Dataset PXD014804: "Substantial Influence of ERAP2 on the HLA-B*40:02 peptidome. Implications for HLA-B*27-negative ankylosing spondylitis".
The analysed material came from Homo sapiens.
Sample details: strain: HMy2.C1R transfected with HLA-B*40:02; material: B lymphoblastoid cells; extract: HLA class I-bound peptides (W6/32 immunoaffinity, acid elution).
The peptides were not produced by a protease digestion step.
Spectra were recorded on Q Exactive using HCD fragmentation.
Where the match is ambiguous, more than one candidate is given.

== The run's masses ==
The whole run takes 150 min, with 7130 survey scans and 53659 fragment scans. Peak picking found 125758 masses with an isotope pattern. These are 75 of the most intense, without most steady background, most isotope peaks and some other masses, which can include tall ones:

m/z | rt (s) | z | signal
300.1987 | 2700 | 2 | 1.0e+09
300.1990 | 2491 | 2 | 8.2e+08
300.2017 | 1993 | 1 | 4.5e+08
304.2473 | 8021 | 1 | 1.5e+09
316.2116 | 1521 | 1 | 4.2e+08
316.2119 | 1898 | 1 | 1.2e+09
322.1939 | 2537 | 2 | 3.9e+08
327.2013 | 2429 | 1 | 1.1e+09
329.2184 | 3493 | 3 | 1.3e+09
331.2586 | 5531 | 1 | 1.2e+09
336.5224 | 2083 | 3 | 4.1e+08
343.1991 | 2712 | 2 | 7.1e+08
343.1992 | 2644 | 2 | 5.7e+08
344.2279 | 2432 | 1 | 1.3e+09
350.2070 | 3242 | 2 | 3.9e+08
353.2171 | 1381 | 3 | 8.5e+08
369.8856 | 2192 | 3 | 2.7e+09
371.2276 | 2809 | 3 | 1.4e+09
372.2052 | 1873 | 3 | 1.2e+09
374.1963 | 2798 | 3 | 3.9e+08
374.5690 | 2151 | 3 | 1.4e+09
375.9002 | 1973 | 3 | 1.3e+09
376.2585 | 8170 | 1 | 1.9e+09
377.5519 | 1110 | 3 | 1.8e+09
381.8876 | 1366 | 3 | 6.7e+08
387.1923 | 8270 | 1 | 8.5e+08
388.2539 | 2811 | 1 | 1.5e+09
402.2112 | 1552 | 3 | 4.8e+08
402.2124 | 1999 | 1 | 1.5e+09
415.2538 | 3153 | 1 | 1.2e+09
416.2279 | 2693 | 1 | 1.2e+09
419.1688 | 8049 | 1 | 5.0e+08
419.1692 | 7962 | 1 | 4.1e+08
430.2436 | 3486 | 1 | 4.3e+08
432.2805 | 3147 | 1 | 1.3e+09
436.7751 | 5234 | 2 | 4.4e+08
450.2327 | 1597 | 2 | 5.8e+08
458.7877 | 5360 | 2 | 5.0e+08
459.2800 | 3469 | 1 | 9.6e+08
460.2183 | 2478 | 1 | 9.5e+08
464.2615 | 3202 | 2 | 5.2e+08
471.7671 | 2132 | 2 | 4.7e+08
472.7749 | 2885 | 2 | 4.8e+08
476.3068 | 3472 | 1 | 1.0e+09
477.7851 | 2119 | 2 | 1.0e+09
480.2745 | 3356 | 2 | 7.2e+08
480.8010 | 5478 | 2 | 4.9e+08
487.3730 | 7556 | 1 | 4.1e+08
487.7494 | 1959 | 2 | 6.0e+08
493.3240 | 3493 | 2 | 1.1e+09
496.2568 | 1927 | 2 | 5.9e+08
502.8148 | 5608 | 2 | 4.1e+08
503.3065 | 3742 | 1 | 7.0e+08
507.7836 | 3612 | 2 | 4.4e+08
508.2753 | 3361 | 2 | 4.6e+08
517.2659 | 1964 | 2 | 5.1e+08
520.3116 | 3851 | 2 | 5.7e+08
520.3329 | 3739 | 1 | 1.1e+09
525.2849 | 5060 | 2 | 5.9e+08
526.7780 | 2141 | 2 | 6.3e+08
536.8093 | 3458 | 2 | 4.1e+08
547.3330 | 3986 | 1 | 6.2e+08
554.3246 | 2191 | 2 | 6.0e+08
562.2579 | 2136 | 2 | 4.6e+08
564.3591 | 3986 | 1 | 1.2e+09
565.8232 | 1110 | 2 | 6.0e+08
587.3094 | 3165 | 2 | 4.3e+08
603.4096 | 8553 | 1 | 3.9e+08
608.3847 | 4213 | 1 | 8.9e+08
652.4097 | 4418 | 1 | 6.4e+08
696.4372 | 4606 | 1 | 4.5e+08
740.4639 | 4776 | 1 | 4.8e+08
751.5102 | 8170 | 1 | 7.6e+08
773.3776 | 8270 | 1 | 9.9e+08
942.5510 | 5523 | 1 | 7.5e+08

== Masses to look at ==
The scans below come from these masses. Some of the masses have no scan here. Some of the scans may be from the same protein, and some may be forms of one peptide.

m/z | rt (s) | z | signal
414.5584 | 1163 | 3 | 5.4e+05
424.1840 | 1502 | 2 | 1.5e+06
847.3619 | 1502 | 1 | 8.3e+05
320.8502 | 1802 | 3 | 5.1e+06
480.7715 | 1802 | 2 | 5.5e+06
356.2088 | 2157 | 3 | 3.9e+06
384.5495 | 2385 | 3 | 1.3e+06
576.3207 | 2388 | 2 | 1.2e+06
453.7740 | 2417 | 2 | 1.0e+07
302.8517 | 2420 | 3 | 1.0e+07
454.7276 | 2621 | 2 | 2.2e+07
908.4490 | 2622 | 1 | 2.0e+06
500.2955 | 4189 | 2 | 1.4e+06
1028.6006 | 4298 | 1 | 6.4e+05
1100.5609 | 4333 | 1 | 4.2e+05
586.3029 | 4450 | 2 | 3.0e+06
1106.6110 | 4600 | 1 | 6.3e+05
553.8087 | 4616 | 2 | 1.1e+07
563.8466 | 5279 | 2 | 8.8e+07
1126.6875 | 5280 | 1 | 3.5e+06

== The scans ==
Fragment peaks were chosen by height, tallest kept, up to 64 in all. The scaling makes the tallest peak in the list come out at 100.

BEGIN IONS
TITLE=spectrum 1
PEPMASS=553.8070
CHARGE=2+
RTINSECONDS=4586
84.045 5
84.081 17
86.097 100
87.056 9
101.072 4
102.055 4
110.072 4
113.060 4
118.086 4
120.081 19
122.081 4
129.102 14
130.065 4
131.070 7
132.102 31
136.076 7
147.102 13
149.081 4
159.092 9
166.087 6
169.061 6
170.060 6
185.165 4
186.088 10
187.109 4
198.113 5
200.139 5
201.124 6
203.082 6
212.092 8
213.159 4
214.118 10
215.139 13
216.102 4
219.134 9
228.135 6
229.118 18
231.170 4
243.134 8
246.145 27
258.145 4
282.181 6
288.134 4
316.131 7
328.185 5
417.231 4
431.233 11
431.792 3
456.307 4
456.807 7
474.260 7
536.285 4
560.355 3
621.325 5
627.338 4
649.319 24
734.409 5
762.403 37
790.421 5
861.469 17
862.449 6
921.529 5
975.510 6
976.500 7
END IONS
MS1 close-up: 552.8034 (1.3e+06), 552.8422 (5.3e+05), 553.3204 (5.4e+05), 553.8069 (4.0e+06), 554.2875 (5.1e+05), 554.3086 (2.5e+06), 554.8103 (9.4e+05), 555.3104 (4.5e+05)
Best hit: KEEYVIVNL, near certain, 99%
Protein: AP-4 complex subunit epsilon-1 (AP4E1, Q9UPM8)
Interpreted peaks: 132.102 is y1 | 246.145 is y2 | 258.145 is b2 | 649.319 is b5 | 762.403 is b6 | 861.469 is b7 | 975.510 is b8 | 228.135 is y2-18 | 229.118 is y2-17 | 328.185 is y3-17 | 621.325 is a5 | 734.409 is a6 | 185.165 is VI-28 internal | 213.159 is VI internal | 214.118 is VN internal | 84.045 is immonium E-18 | 84.081 is immonium K-17 | 86.097 is immonium L/I | 87.056 is immonium N | 102.055 is immonium E | 136.076 is immonium Y

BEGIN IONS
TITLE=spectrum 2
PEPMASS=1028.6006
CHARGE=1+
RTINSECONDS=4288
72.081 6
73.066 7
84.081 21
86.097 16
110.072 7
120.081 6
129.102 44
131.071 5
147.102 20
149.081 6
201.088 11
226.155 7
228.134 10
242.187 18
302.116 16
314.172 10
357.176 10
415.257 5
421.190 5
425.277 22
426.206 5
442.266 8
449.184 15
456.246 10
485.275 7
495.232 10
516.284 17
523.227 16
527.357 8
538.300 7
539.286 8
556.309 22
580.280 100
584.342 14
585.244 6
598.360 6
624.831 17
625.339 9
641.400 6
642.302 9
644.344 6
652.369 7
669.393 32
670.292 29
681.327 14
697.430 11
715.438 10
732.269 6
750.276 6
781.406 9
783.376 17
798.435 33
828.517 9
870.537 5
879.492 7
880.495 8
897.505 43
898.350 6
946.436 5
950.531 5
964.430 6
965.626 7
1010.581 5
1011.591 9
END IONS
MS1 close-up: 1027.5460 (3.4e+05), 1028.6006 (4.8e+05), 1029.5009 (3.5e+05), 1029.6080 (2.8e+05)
Best hit: AELKNLEVL, near certain, 99%
Protein: Ras suppressor protein 1 (RSU1, Q15404)
Interpreted peaks: 715.438 is y6 | 828.517 is y7 | 201.088 is b2 | 314.172 is b3 | 442.266 is b4 | 556.309 is b5 | 669.393 is b6 | 798.435 is b7 | 897.505 is b8 | 697.430 is y6-18 | 538.300 is b5-18 | 539.286 is b5-17 | 652.369 is b6-17 | 781.406 is b7-17 | 879.492 is b8-18 | 641.400 is a6 | 1010.581 is precursor-18 | 357.176 is NLE internal | 456.246 is NLEV internal | 485.275 is ELKN internal | 72.081 is immonium V | 84.081 is immonium K-17 | 86.097 is immonium L/I

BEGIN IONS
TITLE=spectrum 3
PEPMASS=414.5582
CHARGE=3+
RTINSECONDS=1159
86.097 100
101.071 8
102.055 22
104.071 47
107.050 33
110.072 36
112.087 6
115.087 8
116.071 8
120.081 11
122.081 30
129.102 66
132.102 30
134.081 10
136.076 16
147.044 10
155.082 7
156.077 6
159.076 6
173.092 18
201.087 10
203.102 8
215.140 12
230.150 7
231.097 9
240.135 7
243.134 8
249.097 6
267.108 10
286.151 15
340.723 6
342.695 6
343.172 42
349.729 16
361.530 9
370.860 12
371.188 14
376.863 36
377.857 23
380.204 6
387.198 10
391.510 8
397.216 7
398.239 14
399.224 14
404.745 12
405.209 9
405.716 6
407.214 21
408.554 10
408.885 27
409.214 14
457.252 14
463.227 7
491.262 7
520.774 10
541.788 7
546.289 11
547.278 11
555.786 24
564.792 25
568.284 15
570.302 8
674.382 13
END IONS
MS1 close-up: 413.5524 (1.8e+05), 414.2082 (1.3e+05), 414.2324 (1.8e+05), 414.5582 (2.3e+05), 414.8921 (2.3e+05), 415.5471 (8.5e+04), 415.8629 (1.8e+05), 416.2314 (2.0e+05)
Best hit: REGPQKREEL, near certain, 99%
Protein: UDP-glucose:glycoprotein glucosyltransferase 1 (UGGT1, Q9NYU2)
Interpreted peaks: 132.102 is y1 | 546.289 is y4 | 674.382 is y5 | 286.151 is b2 | 343.172 is b3 | 568.284 is b5 | 491.262 is b8^2+ | 555.786 is b9^2+ | 243.134 is y2-18 | 408.554 is precursor-18^3+ | 408.885 is precursor-17^3+ | 86.097 is immonium L/I | 101.071 is immonium Q | 102.055 is immonium E | 112.087 is immonium R-17

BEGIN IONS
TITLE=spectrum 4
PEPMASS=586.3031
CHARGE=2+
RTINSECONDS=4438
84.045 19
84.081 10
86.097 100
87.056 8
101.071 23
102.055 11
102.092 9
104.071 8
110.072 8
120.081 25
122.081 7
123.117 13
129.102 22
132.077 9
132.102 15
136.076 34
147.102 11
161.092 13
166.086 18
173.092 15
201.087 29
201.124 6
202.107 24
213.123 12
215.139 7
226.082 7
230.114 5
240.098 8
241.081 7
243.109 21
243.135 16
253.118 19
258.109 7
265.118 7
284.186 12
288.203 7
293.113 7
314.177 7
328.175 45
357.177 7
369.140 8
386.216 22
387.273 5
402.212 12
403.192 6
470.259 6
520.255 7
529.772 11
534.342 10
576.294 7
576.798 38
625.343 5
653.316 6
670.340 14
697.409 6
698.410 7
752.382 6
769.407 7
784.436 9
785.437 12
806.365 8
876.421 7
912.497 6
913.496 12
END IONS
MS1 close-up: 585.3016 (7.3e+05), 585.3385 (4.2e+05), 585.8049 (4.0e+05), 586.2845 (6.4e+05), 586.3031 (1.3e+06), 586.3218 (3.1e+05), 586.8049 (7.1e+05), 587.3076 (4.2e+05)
Best hit: AELENLVNQAA, near certain, 99%
Protein: ATP-dependent zinc metalloprotease YME1L1 (YME1L1, Q96TA2)
Interpreted peaks: 161.092 is y2 | 403.192 is y4 | 201.087 is b2 | 670.340 is b6 | 769.407 is b7 | 653.316 is b6-17 | 752.382 is b7-17 | 173.092 is a2 | 357.177 is LEN internal | 470.259 is LENL internal | 84.045 is immonium E-18 | 86.097 is immonium L/I | 87.056 is immonium N | 101.071 is immonium Q | 102.055 is immonium E
Likely interfering peptide: QEQSYFVRL, 2+, precursor 585.30. Ions: 132.102 is y1 | 258.109 is b2 | 288.203 is y2 | 387.273 is y3 | 534.342 is y4 | 784.436 is y6 | 912.497 is y7

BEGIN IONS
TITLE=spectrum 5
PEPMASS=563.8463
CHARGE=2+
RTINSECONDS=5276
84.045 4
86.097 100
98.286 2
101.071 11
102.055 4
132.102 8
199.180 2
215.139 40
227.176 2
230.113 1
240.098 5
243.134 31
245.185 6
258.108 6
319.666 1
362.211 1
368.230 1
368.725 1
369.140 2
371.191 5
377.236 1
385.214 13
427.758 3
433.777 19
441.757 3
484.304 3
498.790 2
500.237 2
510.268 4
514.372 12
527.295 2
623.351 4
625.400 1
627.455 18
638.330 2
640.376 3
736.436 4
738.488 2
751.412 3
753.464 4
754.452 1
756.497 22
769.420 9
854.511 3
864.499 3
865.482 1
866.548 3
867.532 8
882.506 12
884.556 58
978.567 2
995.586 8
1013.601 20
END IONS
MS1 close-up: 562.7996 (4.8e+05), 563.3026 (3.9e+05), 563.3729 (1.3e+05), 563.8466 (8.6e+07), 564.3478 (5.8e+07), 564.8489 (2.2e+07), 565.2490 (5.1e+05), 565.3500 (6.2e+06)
Best hit: IEQEIRILL, near certain, 99%
Protein: ATP-dependent zinc metalloprotease YME1L1 (YME1L1, Q96TA2)
Interpreted peaks: 132.102 is y1 | 245.185 is y2 | 514.372 is y4 | 627.455 is y5 | 756.497 is y6 | 884.556 is y7 | 1013.601 is y8 | 243.134 is b2 | 371.191 is b3 | 500.237 is b4 | 769.420 is b6 | 385.214 is b6^2+ | 882.506 is b7 | 441.757 is b7^2+ | 995.586 is b8 | 227.176 is y2-18 | 738.488 is y6-18 | 866.548 is y7-18 | 867.532 is y7-17 | 433.777 is y7-18^2+ | 498.790 is y8-17^2+ | 751.412 is b6-18 | 864.499 is b7-18 | 865.482 is b7-17 | 978.567 is b8-17 | 215.139 is a2 | 854.511 is a7 | 230.113 is EQ-28 internal | 240.098 is EQ-18 internal | 258.108 is EQ internal | 527.295 is QEIR internal | 84.045 is immonium E-18 | 86.097 is immonium L/I | 101.071 is immonium Q | 102.055 is immonium E

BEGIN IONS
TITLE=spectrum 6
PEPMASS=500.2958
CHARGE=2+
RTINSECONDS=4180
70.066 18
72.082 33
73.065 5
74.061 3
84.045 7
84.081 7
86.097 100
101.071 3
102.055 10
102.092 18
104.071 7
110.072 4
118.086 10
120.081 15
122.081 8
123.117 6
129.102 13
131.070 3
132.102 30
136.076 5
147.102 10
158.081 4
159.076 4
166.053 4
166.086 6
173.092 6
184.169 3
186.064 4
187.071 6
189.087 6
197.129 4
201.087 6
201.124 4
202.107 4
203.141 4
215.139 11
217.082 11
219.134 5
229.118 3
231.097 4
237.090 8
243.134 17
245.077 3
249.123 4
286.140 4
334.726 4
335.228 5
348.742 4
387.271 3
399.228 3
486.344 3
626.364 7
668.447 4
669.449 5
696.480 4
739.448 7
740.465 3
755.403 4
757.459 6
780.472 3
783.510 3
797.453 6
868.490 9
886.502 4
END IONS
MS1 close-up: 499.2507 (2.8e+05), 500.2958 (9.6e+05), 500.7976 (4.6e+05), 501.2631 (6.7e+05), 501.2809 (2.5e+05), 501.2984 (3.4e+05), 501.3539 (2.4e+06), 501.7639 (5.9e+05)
Best hit: LERPTSLAL, likely, 65%; IEQVKAAGAL, long shot, 5%
Interpreted peaks (top candidate): 132.102 is y1 | 203.141 is y2 | 757.459 is y7 | 886.502 is y8 | 243.134 is b2 | 797.453 is b7 | 868.490 is b8 | 739.448 is y7-18 | 215.139 is a2 | 189.087 is TS internal | 201.124 is SL internal | 286.140 is PTS internal | 70.066 is immonium P | 74.061 is immonium T | 84.045 is immonium E-18 | 86.097 is immonium L/I | 102.055 is immonium E

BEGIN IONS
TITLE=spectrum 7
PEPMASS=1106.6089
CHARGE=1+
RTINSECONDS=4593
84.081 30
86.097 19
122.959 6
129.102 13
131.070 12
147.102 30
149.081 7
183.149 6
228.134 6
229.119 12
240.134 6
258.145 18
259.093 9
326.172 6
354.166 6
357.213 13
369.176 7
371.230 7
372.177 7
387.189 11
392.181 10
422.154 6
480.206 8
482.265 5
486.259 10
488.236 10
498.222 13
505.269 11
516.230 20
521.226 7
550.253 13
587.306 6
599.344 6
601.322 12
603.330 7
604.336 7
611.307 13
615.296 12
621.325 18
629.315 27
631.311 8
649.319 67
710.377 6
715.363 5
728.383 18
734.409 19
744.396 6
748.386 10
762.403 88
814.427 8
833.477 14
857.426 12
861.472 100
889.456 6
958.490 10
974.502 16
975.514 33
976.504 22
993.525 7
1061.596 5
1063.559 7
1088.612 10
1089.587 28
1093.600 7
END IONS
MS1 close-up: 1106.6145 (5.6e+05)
The same neutral mass as scan 1, in a different charge state and at about the same time. Recurring here: that scan's b2, b5, b6, b7 and b8.
Best hit: KEEYVIVNL, near certain, 99%
Protein: AP-4 complex subunit epsilon-1 (AP4E1, Q9UPM8)
Interpreted peaks: 258.145 is b2 | 387.189 is b3 | 550.253 is b4 | 649.319 is b5 | 762.403 is b6 | 861.472 is b7 | 975.514 is b8 | 228.134 is y2-18 | 631.311 is b5-18 | 744.396 is b6-18 | 958.490 is b8-17 | 621.325 is a5 | 734.409 is a6 | 833.477 is a7 | 1089.587 is precursor-17 | 259.093 is EE internal | 392.181 is EYV internal | 422.154 is EEY internal | 505.269 is EYVI internal | 521.226 is EEYV internal | 84.081 is immonium K-17 | 86.097 is immonium L/I

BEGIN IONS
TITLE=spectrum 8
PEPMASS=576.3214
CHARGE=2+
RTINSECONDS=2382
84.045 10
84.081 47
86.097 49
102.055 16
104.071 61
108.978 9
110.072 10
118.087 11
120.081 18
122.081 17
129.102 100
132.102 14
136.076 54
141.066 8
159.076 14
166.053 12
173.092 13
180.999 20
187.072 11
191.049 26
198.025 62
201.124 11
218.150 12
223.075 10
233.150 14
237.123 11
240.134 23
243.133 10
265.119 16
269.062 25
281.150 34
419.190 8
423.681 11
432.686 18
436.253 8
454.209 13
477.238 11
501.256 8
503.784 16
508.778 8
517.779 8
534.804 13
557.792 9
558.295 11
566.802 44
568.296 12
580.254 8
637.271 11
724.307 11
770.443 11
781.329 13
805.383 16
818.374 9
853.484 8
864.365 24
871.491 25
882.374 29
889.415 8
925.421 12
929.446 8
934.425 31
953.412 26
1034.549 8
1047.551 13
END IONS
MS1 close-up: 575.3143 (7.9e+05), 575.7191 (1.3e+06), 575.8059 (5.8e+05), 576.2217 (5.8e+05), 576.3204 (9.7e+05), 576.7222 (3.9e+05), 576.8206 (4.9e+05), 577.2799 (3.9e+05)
Best hit: KEKVGEVTYV, very likely, 90%
Protein: Heterogeneous nuclear ribonucleoprotein M (HNRNPM, P52272)
Interpreted peaks: 118.087 is y1 | 281.150 is y2 | 770.443 is b7 | 871.491 is b8 | 436.253 is b8^2+ | 1034.549 is b9 | 517.779 is b9^2+ | 240.134 is b2-18 | 853.484 is b8-18 | 508.778 is b9-18^2+ | 84.045 is immonium E-18 | 84.081 is immonium K-17 | 102.055 is immonium E | 136.076 is immonium Y

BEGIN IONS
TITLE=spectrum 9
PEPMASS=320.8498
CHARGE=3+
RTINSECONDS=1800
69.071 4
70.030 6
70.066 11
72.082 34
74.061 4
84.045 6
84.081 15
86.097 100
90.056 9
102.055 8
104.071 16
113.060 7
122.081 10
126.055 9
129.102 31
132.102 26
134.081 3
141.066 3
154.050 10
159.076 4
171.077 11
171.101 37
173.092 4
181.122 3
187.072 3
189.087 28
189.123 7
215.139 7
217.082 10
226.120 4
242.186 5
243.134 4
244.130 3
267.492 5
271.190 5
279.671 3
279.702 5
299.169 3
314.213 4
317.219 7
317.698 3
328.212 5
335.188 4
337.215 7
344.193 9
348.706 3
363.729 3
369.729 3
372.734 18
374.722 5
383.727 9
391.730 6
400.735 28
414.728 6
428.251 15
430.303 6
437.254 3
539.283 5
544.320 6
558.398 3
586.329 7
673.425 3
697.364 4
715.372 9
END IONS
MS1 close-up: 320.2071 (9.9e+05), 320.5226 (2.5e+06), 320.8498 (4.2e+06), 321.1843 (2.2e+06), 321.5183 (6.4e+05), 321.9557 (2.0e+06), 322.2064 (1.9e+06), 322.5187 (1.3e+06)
Best hit: SEADKIKVA, near certain, 99%
Protein: Inosine-5'-monophosphate dehydrogenase 2 (IMPDH2, P12268)
Interpreted peaks: 90.056 is y1 | 189.123 is y2 | 317.219 is y3 | 430.303 is y4 | 558.398 is y5 | 279.702 is y5^2+ | 673.425 is y6 | 337.215 is y6^2+ | 372.734 is y7^2+ | 437.254 is y8^2+ | 217.082 is b2 | 271.190 is y5-17^2+ | 328.212 is y6-18^2+ | 363.729 is y7-18^2+ | 428.251 is y8-18^2+ | 189.087 is a2 | 159.076 is AD-28 internal | 187.072 is AD internal | 242.186 is KI internal | 244.130 is DK internal | 72.082 is immonium V | 84.045 is immonium E-18 | 84.081 is immonium K-17 | 86.097 is immonium L/I | 102.055 is immonium E

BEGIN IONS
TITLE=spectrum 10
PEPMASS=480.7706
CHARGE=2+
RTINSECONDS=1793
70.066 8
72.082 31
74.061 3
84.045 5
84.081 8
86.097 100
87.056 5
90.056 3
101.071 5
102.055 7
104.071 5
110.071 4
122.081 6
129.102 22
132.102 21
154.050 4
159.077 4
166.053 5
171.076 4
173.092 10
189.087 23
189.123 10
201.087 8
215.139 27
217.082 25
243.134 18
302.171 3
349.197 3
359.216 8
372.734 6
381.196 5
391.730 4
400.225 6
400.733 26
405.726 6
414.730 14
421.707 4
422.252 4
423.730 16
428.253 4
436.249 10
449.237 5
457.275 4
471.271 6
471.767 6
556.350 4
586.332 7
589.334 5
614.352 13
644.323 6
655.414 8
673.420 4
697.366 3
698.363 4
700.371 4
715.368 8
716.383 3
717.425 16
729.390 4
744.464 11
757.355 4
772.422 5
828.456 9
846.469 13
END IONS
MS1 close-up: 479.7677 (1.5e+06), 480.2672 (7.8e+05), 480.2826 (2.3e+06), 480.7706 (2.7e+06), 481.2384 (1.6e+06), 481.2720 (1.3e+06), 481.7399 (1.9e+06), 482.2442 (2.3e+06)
The same neutral mass as scan 9, in a different charge state and at about the same time. Shared peaks include scan 9's b2, y1, y2, y6 and y7^2+.
Best hit: SEADKIKVA, very likely, 95%
Protein: Inosine-5'-monophosphate dehydrogenase 2 (IMPDH2, P12268)
Interpreted peaks: 90.056 is y1 | 189.123 is y2 | 673.420 is y6 | 744.464 is y7 | 372.734 is y7^2+ | 217.082 is b2 | 644.323 is b6 | 772.422 is b7 | 436.249 is b8^2+ | 655.414 is y6-18 | 428.253 is y8-18^2+ | 189.087 is a2 | 471.767 is precursor-18^2+ | 72.082 is immonium V | 84.045 is immonium E-18 | 84.081 is immonium K-17 | 86.097 is immonium L/I | 102.055 is immonium E

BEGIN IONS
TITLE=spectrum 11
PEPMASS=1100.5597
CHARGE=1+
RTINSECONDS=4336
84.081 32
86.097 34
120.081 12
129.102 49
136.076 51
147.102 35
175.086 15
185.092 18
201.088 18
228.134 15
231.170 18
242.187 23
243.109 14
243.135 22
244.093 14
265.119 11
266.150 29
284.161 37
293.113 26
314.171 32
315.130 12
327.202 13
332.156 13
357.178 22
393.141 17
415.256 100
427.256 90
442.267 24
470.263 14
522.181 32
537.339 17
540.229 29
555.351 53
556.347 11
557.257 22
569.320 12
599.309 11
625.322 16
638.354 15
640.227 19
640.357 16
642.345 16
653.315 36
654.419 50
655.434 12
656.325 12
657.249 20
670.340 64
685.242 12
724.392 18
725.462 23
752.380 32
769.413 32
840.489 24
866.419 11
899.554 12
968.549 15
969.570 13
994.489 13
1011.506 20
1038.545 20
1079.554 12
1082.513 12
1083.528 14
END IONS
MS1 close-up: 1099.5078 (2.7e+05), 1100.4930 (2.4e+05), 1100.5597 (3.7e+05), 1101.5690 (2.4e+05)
Relative to scan 4, the neutral mass is about 71.04 Da lighter. Recurring here: scan 4's b2, b6 and b7. Moved by the same mass: scan 4's y4 to 332.156 (y3 here).
Best hit: AELENLVNQA, near certain, 99%
Protein: ATP-dependent zinc metalloprotease YME1L1 (YME1L1, Q96TA2)
Interpreted peaks: 332.156 is y3 | 201.088 is b2 | 314.171 is b3 | 557.257 is b5 | 670.340 is b6 | 769.413 is b7 | 1011.506 is b9 | 540.229 is b5-17 | 653.315 is b6-17 | 752.380 is b7-17 | 866.419 is b8-17 | 994.489 is b9-17 | 642.345 is a6 | 1083.528 is precursor-17 | 327.202 is NLV internal | 357.178 is LEN internal | 470.263 is LENL internal | 86.097 is immonium L/I

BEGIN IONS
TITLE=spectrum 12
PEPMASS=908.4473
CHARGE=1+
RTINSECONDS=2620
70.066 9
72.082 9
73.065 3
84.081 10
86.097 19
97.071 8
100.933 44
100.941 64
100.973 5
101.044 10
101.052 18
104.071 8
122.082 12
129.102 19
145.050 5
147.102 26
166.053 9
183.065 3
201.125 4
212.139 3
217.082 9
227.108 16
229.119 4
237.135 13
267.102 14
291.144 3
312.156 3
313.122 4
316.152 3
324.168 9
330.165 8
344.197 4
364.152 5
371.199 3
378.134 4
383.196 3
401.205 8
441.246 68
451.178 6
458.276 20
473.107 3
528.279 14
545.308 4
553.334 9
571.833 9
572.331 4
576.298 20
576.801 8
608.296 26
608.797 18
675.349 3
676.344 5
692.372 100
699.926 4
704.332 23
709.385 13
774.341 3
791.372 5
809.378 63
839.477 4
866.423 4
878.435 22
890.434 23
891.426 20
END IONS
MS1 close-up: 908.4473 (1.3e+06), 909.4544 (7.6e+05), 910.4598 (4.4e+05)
Best hit: SEFSPRSV, near certain, 99%
Protein: Elongator complex protein 1 (ELP1, O95163)
Interpreted peaks: 458.276 is y4 | 545.308 is y5 | 692.372 is y6 | 217.082 is b2 | 364.152 is b3 | 451.178 is b4 | 704.332 is b6 | 791.372 is b7 | 441.246 is y4-17 | 528.279 is y5-17 | 675.349 is y6-17 | 774.341 is b7-17 | 676.344 is a6 | 890.434 is precursor-18 | 891.426 is precursor-17 | 70.066 is immonium P | 72.082 is immonium V

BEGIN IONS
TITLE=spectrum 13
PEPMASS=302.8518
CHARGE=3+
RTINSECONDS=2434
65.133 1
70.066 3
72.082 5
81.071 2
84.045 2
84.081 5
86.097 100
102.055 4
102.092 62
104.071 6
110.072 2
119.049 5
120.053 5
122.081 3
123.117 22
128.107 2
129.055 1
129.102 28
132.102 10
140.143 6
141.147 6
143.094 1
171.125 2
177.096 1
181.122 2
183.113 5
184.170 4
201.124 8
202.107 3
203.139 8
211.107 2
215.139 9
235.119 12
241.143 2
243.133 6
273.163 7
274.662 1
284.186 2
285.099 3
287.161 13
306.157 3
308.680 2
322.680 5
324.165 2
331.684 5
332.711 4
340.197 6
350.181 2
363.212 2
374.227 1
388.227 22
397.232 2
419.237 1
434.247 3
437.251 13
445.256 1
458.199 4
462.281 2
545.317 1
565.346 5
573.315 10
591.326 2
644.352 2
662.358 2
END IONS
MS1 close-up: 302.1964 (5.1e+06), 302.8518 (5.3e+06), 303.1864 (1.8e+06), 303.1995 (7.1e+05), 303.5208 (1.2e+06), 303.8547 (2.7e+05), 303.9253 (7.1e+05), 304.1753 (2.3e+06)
Best hit: LEVKPHAL, near certain, 99%
Protein: Ribosomal protein uL30-like (RPL7L1, Q6DKI1)
Interpreted peaks: 132.102 is y1 | 203.139 is y2 | 340.197 is y3 | 437.251 is y4 | 565.346 is y5 | 332.711 is y6^2+ | 397.232 is y7^2+ | 243.133 is b2 | 388.227 is b7^2+ | 419.237 is y4-18 | 274.662 is y5-17^2+ | 215.139 is a2 | 235.119 is PH internal | 306.157 is PHA internal | 363.212 is KPH internal | 462.281 is VKPH internal | 70.066 is immonium P | 72.082 is immonium V | 84.045 is immonium E-18 | 84.081 is immonium K-17 | 86.097 is immonium L/I | 102.055 is immonium E | 110.072 is immonium H

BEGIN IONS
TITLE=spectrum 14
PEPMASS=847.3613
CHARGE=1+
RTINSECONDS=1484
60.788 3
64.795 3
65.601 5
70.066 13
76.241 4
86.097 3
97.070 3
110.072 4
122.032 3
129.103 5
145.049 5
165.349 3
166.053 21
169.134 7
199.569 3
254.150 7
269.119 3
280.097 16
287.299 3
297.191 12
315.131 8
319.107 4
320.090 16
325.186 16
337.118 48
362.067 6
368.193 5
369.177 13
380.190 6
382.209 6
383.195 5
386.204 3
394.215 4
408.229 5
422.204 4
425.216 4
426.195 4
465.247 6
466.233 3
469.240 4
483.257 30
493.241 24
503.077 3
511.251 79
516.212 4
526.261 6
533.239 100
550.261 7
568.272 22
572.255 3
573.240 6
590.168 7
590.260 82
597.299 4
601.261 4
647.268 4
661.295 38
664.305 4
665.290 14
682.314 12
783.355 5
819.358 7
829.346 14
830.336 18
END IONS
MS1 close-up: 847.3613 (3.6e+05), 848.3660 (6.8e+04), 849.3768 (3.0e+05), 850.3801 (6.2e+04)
Best hit: GEAGPVGNM[Oxidation], near certain, 99%
Protein: General transcription factor 3C polypeptide 2 (GTF3C2, Q8WUA4)
Interpreted peaks: 166.053 is y1 | 280.097 is y2 | 337.118 is y3 | 533.239 is y5 | 590.260 is y6 | 661.295 is y7 | 315.131 is b4 | 511.251 is b6 | 568.272 is b7 | 682.314 is b8 | 319.107 is y3-18 | 469.240 is y5-64 | 516.212 is y5-17 | 526.261 is y6-64 | 573.240 is y6-17 | 597.299 is y7-64 | 493.241 is b6-18 | 550.261 is b7-18 | 664.305 is b8-18 | 665.290 is b8-17 | 483.257 is a6 | 829.346 is precursor-18 | 830.336 is precursor-17 | 254.150 is GPV internal | 325.186 is AGPV internal | 368.193 is PVGN internal | 70.066 is immonium P

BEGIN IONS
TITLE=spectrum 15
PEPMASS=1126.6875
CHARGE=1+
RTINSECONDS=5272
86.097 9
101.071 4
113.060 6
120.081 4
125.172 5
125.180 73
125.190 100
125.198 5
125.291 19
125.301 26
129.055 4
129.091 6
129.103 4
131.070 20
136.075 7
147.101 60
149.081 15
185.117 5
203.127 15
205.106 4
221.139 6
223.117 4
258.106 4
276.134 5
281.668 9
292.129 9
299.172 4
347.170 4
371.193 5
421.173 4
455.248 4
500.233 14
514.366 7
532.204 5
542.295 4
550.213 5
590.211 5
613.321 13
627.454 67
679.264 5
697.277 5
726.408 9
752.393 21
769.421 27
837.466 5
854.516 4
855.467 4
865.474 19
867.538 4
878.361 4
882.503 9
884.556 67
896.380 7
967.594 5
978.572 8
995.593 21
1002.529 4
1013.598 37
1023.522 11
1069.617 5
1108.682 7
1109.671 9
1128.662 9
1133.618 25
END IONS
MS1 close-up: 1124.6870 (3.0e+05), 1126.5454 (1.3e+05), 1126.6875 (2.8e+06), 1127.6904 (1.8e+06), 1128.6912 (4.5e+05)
The same neutral mass as scan 5, at another charge and at about the same time. Shared peaks include that scan's b4, b6, b7, b8, y4, y5, y7 and y8.
Best hit: IEQEIRILL, near certain, 99%
Protein: ATP-dependent zinc metalloprotease YME1L1 (YME1L1, Q96TA2)
Interpreted peaks: 514.366 is y4 | 627.454 is y5 | 884.556 is y7 | 1013.598 is y8 | 371.193 is b3 | 500.233 is b4 | 613.321 is b5 | 769.421 is b6 | 882.503 is b7 | 995.593 is b8 | 867.538 is y7-17 | 752.393 is b6-17 | 865.474 is b7-17 | 978.572 is b8-17 | 967.594 is a8 | 1108.682 is precursor-18 | 86.097 is immonium L/I | 101.071 is immonium Q

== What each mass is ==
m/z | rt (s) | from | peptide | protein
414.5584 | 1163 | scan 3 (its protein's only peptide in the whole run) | REGPQKREEL | UGGT1 (rests on one peptide)
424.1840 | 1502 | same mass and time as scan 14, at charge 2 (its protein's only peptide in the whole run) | GEAGPVGNM[Oxidation] | GTF3C2 (rests on one peptide)
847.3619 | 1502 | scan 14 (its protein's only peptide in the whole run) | GEAGPVGNM[Oxidation] | GTF3C2 (rests on one peptide)
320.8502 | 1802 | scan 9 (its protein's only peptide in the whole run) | SEADKIKVA | IMPDH2 (rests on one peptide)
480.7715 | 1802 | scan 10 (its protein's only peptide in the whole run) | SEADKIKVA | IMPDH2 (rests on one peptide)
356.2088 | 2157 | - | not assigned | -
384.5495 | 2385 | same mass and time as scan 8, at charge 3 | KEKVGEVTYV | HNRNPM
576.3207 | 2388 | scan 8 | KEKVGEVTYV | HNRNPM
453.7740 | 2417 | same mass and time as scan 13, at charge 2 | LEVKPHAL | RPL7L1
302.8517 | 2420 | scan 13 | LEVKPHAL | RPL7L1
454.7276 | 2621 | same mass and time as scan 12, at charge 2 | SEFSPRSV | ELP1
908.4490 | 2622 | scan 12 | SEFSPRSV | ELP1
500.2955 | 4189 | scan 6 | LERPTSLAL (uncertain) | -
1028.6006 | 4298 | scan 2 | AELKNLEVL | RSU1
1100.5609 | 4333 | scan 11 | AELENLVNQA | YME1L1
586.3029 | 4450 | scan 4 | AELENLVNQAA | YME1L1
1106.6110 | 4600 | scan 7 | KEEYVIVNL | AP4E1
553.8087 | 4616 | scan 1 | KEEYVIVNL | AP4E1
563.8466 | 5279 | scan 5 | IEQEIRILL | YME1L1
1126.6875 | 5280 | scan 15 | IEQEIRILL | YME1L1

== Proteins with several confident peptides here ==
- Scans 4, 5, 11 and 15: 3 peptides of ATP-dependent zinc metalloprotease YME1L1 (YME1L1, Q96TA2). These scans cover residues 544-554 and 717-725 of its 773 residues.